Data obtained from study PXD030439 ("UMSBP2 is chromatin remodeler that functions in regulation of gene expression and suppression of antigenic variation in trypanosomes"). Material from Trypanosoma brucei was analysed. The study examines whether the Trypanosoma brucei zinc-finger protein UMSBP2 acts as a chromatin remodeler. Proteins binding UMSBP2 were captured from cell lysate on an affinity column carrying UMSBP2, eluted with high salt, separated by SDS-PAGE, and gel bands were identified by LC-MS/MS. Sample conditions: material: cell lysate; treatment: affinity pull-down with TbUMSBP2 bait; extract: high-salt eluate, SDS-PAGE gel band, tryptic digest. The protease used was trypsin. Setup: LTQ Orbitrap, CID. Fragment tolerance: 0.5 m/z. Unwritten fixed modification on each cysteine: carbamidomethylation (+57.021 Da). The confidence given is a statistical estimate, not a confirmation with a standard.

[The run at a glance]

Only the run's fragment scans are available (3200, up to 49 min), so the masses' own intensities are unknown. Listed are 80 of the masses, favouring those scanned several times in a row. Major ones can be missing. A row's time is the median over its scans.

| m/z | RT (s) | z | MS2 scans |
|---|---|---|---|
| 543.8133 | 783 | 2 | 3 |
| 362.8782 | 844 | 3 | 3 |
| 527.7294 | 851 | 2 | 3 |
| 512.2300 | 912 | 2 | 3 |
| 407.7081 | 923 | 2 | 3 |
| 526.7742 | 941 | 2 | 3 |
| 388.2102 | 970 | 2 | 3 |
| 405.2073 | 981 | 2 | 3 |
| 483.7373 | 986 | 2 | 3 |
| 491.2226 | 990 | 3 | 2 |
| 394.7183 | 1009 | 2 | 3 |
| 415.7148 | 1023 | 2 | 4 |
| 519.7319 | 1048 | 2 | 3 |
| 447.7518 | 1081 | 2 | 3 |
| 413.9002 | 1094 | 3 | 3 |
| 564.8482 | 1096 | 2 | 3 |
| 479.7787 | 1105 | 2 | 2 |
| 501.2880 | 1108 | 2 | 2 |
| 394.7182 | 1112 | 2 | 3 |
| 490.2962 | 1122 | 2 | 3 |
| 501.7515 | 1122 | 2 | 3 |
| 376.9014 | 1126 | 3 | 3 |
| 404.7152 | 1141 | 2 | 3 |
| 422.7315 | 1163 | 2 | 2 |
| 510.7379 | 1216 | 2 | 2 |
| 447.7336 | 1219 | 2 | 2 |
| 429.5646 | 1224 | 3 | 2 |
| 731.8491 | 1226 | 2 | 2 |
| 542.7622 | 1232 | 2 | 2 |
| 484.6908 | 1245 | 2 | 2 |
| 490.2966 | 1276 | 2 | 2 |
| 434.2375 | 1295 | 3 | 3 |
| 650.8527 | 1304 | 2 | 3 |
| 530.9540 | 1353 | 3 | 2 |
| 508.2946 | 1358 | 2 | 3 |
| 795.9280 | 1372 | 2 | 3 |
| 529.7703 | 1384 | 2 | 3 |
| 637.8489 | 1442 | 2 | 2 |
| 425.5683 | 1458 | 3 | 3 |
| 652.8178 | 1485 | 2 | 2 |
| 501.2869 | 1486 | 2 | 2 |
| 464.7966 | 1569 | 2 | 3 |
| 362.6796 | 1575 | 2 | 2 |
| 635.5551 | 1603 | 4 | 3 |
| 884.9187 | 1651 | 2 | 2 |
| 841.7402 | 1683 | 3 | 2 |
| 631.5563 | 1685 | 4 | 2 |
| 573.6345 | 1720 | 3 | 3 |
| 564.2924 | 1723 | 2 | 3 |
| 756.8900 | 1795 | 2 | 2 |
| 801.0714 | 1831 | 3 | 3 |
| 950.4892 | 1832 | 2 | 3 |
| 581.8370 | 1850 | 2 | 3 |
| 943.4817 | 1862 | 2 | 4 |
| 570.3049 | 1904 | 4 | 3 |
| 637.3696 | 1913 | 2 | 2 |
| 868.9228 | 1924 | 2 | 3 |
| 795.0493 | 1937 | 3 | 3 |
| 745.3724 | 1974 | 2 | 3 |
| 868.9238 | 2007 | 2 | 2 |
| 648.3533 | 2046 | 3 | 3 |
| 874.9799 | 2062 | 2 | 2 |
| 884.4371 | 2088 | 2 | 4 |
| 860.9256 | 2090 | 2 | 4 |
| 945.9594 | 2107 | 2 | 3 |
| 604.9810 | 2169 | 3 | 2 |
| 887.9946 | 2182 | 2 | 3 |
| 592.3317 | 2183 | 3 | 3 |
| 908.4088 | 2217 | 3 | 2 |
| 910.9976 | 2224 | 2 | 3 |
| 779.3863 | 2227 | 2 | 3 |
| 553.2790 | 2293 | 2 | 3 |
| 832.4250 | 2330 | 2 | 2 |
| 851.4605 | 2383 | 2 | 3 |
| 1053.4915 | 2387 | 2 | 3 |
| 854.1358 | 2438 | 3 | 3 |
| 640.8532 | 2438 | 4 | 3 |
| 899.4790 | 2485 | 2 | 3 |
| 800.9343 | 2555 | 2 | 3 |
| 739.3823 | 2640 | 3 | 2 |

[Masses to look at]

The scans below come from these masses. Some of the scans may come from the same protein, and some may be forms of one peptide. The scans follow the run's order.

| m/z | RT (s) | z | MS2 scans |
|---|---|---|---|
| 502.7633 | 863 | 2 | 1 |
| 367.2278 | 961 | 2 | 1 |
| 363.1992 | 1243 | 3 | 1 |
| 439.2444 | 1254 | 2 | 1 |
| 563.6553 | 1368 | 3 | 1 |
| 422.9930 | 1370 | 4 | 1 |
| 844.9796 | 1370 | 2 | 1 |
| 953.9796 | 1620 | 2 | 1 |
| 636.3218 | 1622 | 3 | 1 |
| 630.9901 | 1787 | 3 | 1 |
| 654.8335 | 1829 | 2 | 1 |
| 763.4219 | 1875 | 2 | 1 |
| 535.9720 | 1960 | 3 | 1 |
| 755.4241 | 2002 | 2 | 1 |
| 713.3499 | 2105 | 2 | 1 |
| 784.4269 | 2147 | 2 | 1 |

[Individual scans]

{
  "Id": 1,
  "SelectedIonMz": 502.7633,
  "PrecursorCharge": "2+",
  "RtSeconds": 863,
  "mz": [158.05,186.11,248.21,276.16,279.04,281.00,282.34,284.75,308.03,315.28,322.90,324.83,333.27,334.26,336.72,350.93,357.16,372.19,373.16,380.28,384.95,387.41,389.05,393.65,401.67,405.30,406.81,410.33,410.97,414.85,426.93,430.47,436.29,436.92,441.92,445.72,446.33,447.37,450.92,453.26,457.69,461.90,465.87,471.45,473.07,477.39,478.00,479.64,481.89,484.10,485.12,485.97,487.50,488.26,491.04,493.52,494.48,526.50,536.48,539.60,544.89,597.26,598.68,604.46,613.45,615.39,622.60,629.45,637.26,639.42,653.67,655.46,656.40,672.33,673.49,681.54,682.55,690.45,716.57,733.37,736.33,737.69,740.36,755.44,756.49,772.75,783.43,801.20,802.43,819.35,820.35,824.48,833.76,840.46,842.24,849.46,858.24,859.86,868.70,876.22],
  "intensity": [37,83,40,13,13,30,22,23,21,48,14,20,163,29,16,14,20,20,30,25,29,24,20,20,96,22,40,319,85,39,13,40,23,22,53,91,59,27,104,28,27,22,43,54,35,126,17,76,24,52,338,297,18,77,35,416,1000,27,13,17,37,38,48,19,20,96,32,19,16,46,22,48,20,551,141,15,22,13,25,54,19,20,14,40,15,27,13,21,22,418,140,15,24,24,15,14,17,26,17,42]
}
Shortlist:
  NAFGPNKEK | very likely
Fragment ions:
615.39 → y5
672.33 → y6
819.35 → y7
410.33 → y7 2+
445.72 → y8 2+
186.11 → b2
333.27 → b3
802.43 → y7-NH3
315.28 → b3-H2O
372.19 → b4-H2O
373.16 → b4-NH3
840.46 → b8-H2O
158.05 → a2
493.52 → precursor-H2O 2+
673.49 → y6 iso1
820.35 → y7 iso1

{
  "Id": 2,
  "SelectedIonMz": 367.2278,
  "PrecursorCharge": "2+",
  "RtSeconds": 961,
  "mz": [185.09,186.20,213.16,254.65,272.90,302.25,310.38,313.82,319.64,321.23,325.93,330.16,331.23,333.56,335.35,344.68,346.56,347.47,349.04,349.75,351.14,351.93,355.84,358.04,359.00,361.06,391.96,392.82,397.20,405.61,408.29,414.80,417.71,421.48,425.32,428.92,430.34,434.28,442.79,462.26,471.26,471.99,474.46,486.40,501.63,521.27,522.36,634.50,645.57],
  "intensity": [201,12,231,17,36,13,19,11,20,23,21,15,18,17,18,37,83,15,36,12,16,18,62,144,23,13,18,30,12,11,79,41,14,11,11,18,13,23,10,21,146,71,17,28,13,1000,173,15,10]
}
Shortlist:
  VIISSSK | very likely
Fragment ions:
321.23 → y3
408.29 → y4
521.27 → y5
213.16 → b2
185.09 → a2
358.04 → precursor-H2O 2+
522.36 → y5 iso1

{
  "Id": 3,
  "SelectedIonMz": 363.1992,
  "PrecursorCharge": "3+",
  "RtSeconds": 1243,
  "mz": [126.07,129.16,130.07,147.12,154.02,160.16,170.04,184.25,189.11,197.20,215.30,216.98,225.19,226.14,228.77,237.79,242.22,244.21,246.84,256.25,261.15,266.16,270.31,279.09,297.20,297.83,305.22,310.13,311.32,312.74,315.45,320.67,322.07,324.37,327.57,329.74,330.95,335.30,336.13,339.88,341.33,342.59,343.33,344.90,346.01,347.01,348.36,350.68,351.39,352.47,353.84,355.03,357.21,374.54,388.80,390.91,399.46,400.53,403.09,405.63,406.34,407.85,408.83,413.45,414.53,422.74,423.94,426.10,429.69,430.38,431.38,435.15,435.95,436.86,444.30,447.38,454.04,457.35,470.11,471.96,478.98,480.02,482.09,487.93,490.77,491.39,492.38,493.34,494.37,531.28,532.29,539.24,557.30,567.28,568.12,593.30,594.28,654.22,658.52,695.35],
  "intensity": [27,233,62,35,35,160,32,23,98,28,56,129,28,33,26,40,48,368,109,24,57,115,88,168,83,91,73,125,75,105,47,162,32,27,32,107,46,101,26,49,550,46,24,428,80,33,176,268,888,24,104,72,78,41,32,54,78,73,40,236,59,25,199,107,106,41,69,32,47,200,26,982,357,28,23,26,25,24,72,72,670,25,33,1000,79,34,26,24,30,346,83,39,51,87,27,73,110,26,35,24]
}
Shortlist:
  LKEGETWPK | near certain
Fragment ions:
147.12 → y1
244.21 → y2
430.38 → y3
531.28 → y4
266.16 → y4 2+
487.93 → y8 2+
242.22 → b2
557.30 → b5
279.09 → b5 2+
329.74 → b6 2+
129.16 → y1-H2O
270.31 → b5-H2O 2+
320.67 → b6-H2O 2+
431.38 → y3 iso1
532.29 → y4 iso1

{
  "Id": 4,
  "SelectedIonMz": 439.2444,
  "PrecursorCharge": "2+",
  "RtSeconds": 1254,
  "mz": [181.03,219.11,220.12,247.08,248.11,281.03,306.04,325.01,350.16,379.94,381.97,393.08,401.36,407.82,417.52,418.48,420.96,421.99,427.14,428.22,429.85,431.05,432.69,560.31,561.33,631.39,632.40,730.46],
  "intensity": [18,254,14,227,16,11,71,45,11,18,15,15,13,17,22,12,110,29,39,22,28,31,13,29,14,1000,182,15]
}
Shortlist:
  FVAENGLK | very likely
Fragment ions:
560.31 → y5
631.39 → y6
247.08 → b2
219.11 → a2
632.40 → y6 iso1

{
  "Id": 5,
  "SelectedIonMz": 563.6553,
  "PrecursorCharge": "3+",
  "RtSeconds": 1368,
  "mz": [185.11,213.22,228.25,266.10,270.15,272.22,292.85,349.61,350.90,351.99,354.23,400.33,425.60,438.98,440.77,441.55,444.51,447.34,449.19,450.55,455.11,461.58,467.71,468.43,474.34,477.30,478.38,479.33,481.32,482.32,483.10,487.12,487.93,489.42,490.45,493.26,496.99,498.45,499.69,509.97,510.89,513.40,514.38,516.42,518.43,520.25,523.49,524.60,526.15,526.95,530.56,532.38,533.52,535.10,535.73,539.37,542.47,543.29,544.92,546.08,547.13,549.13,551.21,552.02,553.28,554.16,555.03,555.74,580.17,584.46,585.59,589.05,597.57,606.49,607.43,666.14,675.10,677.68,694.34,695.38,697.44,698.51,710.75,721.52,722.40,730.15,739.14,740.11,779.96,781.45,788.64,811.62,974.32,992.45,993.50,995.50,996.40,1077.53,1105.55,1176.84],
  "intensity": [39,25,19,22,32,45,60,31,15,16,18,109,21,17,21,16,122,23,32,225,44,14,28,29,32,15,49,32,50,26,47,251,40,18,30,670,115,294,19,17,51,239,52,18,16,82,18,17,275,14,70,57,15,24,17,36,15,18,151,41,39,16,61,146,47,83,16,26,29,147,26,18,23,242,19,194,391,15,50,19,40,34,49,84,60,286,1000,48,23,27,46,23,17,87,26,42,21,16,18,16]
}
Shortlist:
  IVGAHTDSPNLALKPR | near certain
Fragment ions:
272.22 → y2
400.33 → y3
513.40 → y4
584.46 → y5
697.44 → y6
811.62 → y7
995.50 → y9
498.45 → y9 2+
606.49 → y11 2+
675.10 → y12 2+
450.55 → y12 3+
739.14 → y14 2+
493.26 → y14 3+
788.64 → y15 2+
526.15 → y15 3+
213.22 → b2
270.15 → b3
478.38 → b5
694.34 → b7
781.45 → b8
992.45 → b10
496.99 → b10 2+
553.28 → b11 2+
666.14 → y12-H2O 2+
444.51 → y12-H2O 3+
730.15 → y14-H2O 2+
514.38 → y4 iso1
585.59 → y5 iso1
695.38 → b7 iso1
993.50 → b10 iso1
996.40 → y9 iso1

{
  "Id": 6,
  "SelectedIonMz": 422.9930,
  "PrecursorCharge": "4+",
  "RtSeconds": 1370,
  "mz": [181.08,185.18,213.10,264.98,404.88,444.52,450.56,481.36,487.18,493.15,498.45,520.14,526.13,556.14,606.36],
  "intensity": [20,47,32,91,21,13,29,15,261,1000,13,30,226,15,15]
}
The same neutral mass as scan 5, in a different charge state and at about the same time. Shared peaks include that scan's b2, y12 3+, y14 3+ and y15 3+.
Shortlist:
  IVGAHTDSPNLALKPR | very likely
Fragment ions:
404.88 → y11 3+
450.56 → y12 3+
493.15 → y14 3+
526.13 → y15 3+
213.10 → b2
487.18 → y14-H2O 3+
185.18 → a2

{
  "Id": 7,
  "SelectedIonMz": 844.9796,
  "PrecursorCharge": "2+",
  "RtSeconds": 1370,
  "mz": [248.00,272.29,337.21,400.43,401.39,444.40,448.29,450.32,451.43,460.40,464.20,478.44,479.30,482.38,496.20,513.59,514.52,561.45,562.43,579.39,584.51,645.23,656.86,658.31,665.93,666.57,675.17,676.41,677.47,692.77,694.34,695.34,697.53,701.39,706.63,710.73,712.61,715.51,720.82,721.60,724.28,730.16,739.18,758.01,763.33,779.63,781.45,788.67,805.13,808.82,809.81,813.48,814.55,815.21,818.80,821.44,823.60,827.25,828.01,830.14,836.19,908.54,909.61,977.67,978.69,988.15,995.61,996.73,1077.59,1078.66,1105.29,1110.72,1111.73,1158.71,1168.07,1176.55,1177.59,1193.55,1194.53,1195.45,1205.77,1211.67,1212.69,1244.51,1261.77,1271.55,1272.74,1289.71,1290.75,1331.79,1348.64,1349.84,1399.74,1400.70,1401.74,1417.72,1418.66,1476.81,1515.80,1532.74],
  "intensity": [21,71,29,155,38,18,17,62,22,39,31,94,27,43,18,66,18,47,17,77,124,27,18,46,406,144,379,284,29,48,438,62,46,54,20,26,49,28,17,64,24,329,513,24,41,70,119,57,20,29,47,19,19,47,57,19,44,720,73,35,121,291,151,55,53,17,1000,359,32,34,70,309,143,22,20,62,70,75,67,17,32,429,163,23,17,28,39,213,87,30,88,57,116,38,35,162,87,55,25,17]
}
The same neutral mass as scan 5, at another charge and at about the same time. Shared peaks include that scan's b8, y2, y3, y5, y6, y9, y12 2+ and y14 2+.
Shortlist:
  IVGAHTDSPNLALKPR | near certain
Fragment ions:
272.29 → y2
400.43 → y3
584.51 → y5
697.53 → y6
908.54 → y8
995.61 → y9
1110.72 → y10
1211.67 → y11
1348.64 → y12
675.17 → y12 2+
1476.81 → y14
739.18 → y14 2+
478.44 → b5
579.39 → b6
694.34 → b7
781.45 → b8
1176.55 → b12
1289.71 → b13
1417.72 → b14
977.67 → y9-H2O
1331.79 → y12-NH3
665.93 → y12-H2O 2+
730.16 → y14-H2O 2+
460.40 → b5-H2O
561.45 → b6-H2O
763.33 → b8-H2O
1158.71 → b12-H2O
1271.55 → b13-H2O
1272.74 → b13-NH3
1399.74 → b14-H2O
450.32 → a5
1077.59 → a11
836.19 → precursor-H2O 2+
401.39 → y3 iso1
479.30 → b5 iso1
562.43 → b6-H2O iso1
695.34 → b7 iso1
909.61 → y8 iso1
996.73 → y9 iso1
1111.73 → y10 iso1
1212.69 → y11 iso1
1290.75 → b13 iso1
1349.84 → y12 iso1
1418.66 → b14 iso1

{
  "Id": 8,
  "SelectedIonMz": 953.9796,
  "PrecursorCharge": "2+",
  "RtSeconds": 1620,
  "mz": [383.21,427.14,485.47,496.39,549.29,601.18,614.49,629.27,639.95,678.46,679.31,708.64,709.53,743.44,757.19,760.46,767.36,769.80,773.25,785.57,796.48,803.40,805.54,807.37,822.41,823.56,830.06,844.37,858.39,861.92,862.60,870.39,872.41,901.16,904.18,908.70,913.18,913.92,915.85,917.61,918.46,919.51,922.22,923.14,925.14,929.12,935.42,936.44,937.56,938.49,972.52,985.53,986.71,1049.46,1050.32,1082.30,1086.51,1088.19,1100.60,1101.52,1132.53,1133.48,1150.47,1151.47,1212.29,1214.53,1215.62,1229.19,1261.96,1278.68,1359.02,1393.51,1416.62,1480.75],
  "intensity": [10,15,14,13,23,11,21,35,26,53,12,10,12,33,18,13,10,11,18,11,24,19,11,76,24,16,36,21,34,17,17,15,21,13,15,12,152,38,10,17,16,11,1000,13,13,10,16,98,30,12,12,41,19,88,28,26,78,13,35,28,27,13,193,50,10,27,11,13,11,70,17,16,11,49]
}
Shortlist:
  ALLESDKTLEEENM[+15.9949]IR | near certain
Fragment ions:
549.29 → y4
678.46 → y5
807.37 → y6
936.44 → y7
1049.46 → y8
1150.47 → y9
1278.68 → y10
639.95 → y10 2+
1480.75 → y12
629.27 → b6
858.39 → b8
1100.60 → b10
1132.53 → y9-H2O
796.48 → y13-H2O 2+
679.31 → y5 iso1
937.56 → y7 iso1
1050.32 → y8 iso1
1101.52 → b10 iso1
1151.47 → y9 iso1

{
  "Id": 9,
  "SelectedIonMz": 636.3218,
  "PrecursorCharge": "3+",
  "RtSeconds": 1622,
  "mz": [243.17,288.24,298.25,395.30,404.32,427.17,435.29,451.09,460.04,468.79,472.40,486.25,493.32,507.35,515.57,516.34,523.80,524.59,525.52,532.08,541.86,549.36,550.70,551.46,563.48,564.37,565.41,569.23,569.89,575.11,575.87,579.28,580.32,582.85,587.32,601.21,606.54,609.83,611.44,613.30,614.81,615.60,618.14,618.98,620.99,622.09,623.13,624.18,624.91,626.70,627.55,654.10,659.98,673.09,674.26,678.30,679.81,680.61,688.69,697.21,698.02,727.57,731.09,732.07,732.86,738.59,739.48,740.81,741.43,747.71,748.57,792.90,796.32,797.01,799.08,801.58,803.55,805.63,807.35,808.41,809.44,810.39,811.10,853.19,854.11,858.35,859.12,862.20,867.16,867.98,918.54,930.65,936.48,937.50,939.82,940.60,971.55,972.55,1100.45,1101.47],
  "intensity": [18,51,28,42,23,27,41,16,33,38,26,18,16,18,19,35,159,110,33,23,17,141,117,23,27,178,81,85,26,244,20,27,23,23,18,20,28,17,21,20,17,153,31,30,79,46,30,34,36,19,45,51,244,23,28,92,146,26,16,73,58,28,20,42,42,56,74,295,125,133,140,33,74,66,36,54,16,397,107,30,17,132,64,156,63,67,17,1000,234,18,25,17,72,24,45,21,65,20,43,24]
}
The same neutral mass as scan 8, in a different charge state and at about the same time. Shared peaks include that scan's b10, y4, y5, y6 and y7.
Shortlist:
  ALLESDKTLEEENM[+15.9949]IR | near certain
Fragment ions:
288.24 → y2
435.29 → y3
549.36 → y4
678.30 → y5
807.35 → y6
936.48 → y7
740.81 → y12 2+
805.63 → y13 2+
862.20 → y14 2+
575.11 → y14 3+
298.25 → b3
971.55 → b9
1100.45 → b10
550.70 → b10 2+
615.60 → b11 2+
679.81 → b12 2+
810.39 → b14 2+
867.16 → b15 2+
808.41 → y6 iso1
937.50 → y7 iso1
972.55 → b9 iso1
1101.47 → b10 iso1

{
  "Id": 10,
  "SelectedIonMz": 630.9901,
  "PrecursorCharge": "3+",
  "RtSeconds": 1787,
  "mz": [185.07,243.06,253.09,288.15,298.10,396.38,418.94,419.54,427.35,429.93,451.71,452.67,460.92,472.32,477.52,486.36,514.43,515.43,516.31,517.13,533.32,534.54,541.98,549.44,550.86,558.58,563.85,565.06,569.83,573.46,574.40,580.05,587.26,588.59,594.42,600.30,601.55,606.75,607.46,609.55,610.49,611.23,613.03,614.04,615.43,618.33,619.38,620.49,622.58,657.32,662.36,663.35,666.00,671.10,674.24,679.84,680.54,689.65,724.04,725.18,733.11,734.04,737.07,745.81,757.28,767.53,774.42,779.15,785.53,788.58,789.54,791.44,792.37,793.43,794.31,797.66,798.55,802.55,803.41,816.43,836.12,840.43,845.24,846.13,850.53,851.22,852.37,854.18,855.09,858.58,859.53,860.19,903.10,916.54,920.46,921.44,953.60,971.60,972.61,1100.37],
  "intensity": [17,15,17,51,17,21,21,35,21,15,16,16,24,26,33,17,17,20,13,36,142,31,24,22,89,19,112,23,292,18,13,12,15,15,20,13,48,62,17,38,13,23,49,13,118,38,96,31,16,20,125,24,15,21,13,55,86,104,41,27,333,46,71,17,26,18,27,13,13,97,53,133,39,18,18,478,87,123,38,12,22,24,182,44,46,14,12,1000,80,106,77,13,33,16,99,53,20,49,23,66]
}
Against scan 9, this peptide measures about 16.00 Da lighter. Recurring here: scan 9's b9, b10 2+, b11 2+, b12 2+ and y2. Shifted by that mass, divided by the ion's charge: that scan's b14 2+ to 802.55, y4 to 533.32, y5 to 662.36, y6 to 791.44, y7 to 920.46.
Shortlist:
  ALLESDKTLEEENMIR | near certain
Fragment ions:
288.15 → y2
533.32 → y4
662.36 → y5
791.44 → y6
920.46 → y7
689.65 → y11 2+
733.11 → y12 2+
797.66 → y13 2+
854.18 → y14 2+
569.83 → y14 3+
427.35 → b4
858.58 → b8
971.60 → b9
550.86 → b10 2+
615.43 → b11 2+
679.84 → b12 2+
737.07 → b13 2+
802.55 → b14 2+
774.42 → y6-NH3
788.58 → y13-H2O 2+
840.43 → b8-H2O
953.60 → b9-H2O
663.35 → y5 iso1
792.37 → y6 iso1
921.44 → y7 iso1
972.61 → b9 iso1

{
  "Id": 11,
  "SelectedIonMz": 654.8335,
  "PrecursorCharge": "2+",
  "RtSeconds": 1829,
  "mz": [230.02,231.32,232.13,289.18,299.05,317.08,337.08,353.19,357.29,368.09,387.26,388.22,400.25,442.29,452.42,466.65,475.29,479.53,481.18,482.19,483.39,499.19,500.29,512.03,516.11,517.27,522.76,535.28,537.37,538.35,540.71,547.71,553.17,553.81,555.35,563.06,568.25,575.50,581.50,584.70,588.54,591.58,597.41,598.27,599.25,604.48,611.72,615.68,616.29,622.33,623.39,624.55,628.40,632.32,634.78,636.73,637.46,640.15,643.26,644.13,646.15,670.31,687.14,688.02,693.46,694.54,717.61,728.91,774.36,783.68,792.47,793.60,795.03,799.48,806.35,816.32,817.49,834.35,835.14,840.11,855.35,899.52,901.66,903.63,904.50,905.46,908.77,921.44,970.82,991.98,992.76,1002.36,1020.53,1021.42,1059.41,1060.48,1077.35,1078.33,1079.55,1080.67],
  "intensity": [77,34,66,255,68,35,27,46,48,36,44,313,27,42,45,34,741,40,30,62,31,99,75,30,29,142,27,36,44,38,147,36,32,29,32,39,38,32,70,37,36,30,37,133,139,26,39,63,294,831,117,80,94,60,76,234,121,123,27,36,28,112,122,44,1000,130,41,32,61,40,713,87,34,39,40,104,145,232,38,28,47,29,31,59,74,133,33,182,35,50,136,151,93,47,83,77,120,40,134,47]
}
Shortlist:
  NDSSLVAFSVGGR | near certain
Fragment ions:
232.13 → y2
289.18 → y3
388.22 → y4
475.29 → y5
622.33 → y6
693.46 → y7
792.47 → y8
905.46 → y9
1079.55 → y11
230.02 → b2
317.08 → b3
517.27 → b5
616.29 → b6
834.35 → b8
921.44 → b9
1020.53 → b10
299.05 → b3-H2O
499.19 → b5-H2O
598.27 → b6-H2O
599.25 → b6-NH3
670.31 → b7-NH3
816.32 → b8-H2O
904.50 → b9-NH3
623.39 → y6 iso1
694.54 → y7 iso1
793.60 → y8 iso1
1021.42 → b10 iso1
1080.67 → y11 iso1

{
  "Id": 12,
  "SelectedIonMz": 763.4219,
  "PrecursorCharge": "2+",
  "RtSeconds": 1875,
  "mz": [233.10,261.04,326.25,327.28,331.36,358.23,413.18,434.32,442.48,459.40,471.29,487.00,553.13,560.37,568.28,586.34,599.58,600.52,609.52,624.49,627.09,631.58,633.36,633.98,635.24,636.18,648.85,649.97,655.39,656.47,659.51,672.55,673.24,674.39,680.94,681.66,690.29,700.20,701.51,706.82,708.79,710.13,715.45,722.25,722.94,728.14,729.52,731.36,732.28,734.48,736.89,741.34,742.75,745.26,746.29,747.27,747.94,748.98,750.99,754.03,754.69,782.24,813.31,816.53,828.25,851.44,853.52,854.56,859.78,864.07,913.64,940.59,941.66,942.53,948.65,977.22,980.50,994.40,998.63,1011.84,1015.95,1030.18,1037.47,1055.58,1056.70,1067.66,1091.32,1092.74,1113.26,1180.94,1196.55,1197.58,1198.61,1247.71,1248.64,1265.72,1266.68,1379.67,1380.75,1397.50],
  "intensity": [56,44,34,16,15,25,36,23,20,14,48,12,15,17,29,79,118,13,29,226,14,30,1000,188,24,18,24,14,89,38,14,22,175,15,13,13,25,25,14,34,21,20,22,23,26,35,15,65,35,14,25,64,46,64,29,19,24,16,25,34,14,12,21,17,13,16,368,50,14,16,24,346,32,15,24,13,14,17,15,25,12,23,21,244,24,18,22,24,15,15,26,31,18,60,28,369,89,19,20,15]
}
Shortlist:
  M[+15.9949]LPLDSPPVTQLAK | near certain
Fragment ions:
853.52 → y8
940.59 → y9
1055.58 → y10
1265.72 → y12
633.36 → y12 2+
261.04 → b2
358.23 → b3
471.29 → b4
586.34 → b5
673.24 → b6
1247.71 → y12-H2O
624.49 → y12-H2O 2+
568.28 → b5-H2O
655.39 → b6-H2O
233.10 → a2
656.47 → b6-H2O iso1
674.39 → b6 iso1
854.56 → y8 iso1
941.66 → y9 iso1
1056.70 → y10 iso1
1266.68 → y12 iso1

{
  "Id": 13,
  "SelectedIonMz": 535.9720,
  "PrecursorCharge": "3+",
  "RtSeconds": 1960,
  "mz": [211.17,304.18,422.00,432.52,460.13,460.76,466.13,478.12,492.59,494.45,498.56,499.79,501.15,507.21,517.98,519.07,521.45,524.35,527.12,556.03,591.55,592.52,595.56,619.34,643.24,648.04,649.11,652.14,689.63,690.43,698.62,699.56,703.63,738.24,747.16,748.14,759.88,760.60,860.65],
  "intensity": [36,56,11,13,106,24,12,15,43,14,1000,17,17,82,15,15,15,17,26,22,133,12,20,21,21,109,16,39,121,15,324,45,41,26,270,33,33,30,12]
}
Shortlist:
  IPTLAIHLQSVEER | near certain
Fragment ions:
304.18 → y2
619.34 → y5
556.03 → y9 2+
591.55 → y10 2+
648.04 → y11 2+
698.62 → y12 2+
498.56 → y13 3+
211.17 → b2
652.14 → b12 2+
689.63 → y12-H2O 2+
460.13 → y12-H2O 3+
747.16 → y13 2+ or y6

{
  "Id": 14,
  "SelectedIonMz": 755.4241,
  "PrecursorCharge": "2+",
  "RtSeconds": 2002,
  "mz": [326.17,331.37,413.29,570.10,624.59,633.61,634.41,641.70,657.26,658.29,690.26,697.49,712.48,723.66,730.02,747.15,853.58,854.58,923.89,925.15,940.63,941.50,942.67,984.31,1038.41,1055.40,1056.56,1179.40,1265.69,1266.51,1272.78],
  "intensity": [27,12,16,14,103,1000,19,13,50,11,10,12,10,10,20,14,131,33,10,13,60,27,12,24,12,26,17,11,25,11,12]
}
Compared with scan 12, this peptide measures about 16.00 Da lighter. Recurring here: scan 12's y8, y9, y10, y12 and y12 2+. Moved by the same mass: that scan's b6 to 657.26.
Shortlist:
  MLPLDSPPVTQLAK | very likely
Fragment ions:
853.58 → y8
940.63 → y9
1055.40 → y10
1265.69 → y12
633.61 → y12 2+
657.26 → b6
624.59 → y12-H2O 2+
658.29 → b6 iso1
854.58 → y8 iso1
941.50 → y9 iso1
1056.56 → y10 iso1
1266.51 → y12 iso1

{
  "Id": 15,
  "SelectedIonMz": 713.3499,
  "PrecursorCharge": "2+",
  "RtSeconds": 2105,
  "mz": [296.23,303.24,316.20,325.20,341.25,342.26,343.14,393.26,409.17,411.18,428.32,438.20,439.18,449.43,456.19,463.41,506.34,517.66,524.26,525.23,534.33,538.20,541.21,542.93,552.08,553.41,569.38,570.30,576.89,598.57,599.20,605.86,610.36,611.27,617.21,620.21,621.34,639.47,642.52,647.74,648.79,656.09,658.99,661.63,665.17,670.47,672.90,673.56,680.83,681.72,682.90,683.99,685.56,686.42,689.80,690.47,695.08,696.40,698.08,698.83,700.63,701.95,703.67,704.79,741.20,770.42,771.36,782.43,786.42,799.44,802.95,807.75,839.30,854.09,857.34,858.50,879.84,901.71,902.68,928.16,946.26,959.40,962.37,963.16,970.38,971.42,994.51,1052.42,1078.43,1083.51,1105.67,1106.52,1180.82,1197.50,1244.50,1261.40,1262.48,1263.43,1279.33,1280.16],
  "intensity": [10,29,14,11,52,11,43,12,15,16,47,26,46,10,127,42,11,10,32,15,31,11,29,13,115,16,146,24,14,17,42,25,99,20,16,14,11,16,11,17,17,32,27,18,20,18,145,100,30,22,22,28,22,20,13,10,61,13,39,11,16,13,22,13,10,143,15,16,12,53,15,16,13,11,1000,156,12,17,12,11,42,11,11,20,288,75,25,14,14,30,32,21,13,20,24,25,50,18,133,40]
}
Shortlist:
  LDNLISCFCGVK | near certain
Fragment ions:
303.24 → y3
463.41 → y4
610.36 → y5
770.42 → y6
857.34 → y7
970.38 → y8
1083.51 → y9
1197.50 → y10
343.14 → b3
456.19 → b4
569.38 → b5
1279.33 → b11
438.20 → b4-H2O
439.18 → b4-NH3
552.08 → b5-NH3
799.44 → b7-NH3
1262.48 → b11-NH3
428.32 → a4
541.21 → a5
570.30 → b5 iso1
611.27 → y5 iso1
771.36 → y6 iso1
858.50 → y7 iso1
971.42 → y8 iso1
1263.43 → b11-NH3 iso1
1280.16 → b11 iso1

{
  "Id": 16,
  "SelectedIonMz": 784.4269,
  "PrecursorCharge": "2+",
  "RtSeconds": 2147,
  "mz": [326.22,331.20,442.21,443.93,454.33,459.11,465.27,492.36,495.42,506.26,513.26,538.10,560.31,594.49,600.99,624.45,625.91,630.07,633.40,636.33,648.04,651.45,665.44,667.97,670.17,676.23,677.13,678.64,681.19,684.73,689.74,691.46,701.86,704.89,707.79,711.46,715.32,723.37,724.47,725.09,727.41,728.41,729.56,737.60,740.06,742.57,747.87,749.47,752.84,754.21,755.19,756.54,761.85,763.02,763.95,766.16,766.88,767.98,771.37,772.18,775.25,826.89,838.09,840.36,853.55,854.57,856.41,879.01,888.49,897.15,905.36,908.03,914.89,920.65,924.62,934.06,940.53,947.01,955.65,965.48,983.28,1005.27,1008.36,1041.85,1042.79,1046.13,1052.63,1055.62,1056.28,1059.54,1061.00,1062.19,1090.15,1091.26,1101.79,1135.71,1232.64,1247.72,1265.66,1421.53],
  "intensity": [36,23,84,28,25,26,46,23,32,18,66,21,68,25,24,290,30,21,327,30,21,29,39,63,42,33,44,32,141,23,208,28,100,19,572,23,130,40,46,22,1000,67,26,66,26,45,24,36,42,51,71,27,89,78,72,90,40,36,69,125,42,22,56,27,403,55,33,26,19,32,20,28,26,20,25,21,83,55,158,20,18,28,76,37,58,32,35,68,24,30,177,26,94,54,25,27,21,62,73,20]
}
Against scan 12, this peptide measures about 42.01 Da heavier. The peaks in common include scan 12's y8, y9, y10, y12 and y12 2+. Shifted by that mass: scan 12's b4 to 513.26, b6 to 715.32.
Shortlist:
  [+42.0106]-M[+15.9949]LPLDSPPVTQLAK | near certain
Fragment ions:
331.20 → y3
560.31 → y5
756.54 → y7
853.55 → y8
940.53 → y9
1055.62 → y10
1265.66 → y12
633.40 → y12 2+
689.74 → y13 2+
513.26 → b4
715.32 → b6
442.21 → y4-NH3
1247.72 → y12-H2O
624.45 → y12-H2O 2+
854.57 → y8 iso1

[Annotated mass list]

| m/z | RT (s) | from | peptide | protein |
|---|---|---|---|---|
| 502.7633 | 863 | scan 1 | NAFGPNKEK | Tb03.3K10.500 |
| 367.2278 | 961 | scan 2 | VIISSSK | Tb03.3K10.500 |
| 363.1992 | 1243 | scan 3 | LKEGETWPK | Tb03.3K10.500 |
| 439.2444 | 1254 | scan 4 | FVAENGLK | Tb03.3K10.500 |
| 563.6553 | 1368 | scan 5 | IVGAHTDSPNLALKPR | Tb03.3K10.500 |
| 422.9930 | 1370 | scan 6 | IVGAHTDSPNLALKPR | Tb03.3K10.500 |
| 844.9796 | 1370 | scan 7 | IVGAHTDSPNLALKPR | Tb03.3K10.500 |
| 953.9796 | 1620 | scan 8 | ALLESDKTLEEENM[+15.9949]IR | Tb03.3K10.500 |
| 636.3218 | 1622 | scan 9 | ALLESDKTLEEENM[+15.9949]IR | Tb03.3K10.500 |
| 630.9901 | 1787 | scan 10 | ALLESDKTLEEENMIR | Tb03.3K10.500 |
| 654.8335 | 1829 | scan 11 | NDSSLVAFSVGGR | Tb03.3K10.500 |
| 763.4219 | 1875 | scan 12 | M[+15.9949]LPLDSPPVTQLAK | Tb03.3K10.500 |
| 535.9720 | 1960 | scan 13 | IPTLAIHLQSVEER | Tb03.3K10.500 |
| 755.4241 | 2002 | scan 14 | MLPLDSPPVTQLAK | Tb03.3K10.500 |
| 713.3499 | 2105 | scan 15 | LDNLISCFCGVK | Tb03.3K10.500 |
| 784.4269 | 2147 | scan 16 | [+42.0106]-M[+15.9949]LPLDSPPVTQLAK | Tb03.3K10.500 |

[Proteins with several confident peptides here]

- Scans 1, 2, 3, 4, 5, 6, 7, 8, 9, 10, 11, 12, 13, 14, 15 and 16: 10 peptides of aspartyl aminopeptidase (Tb03.3K10.500, Q57V45). These scans cover residues 1-14, 45-53, 65-101, 136-142, 157-179 and 248-275 of its 451 residues.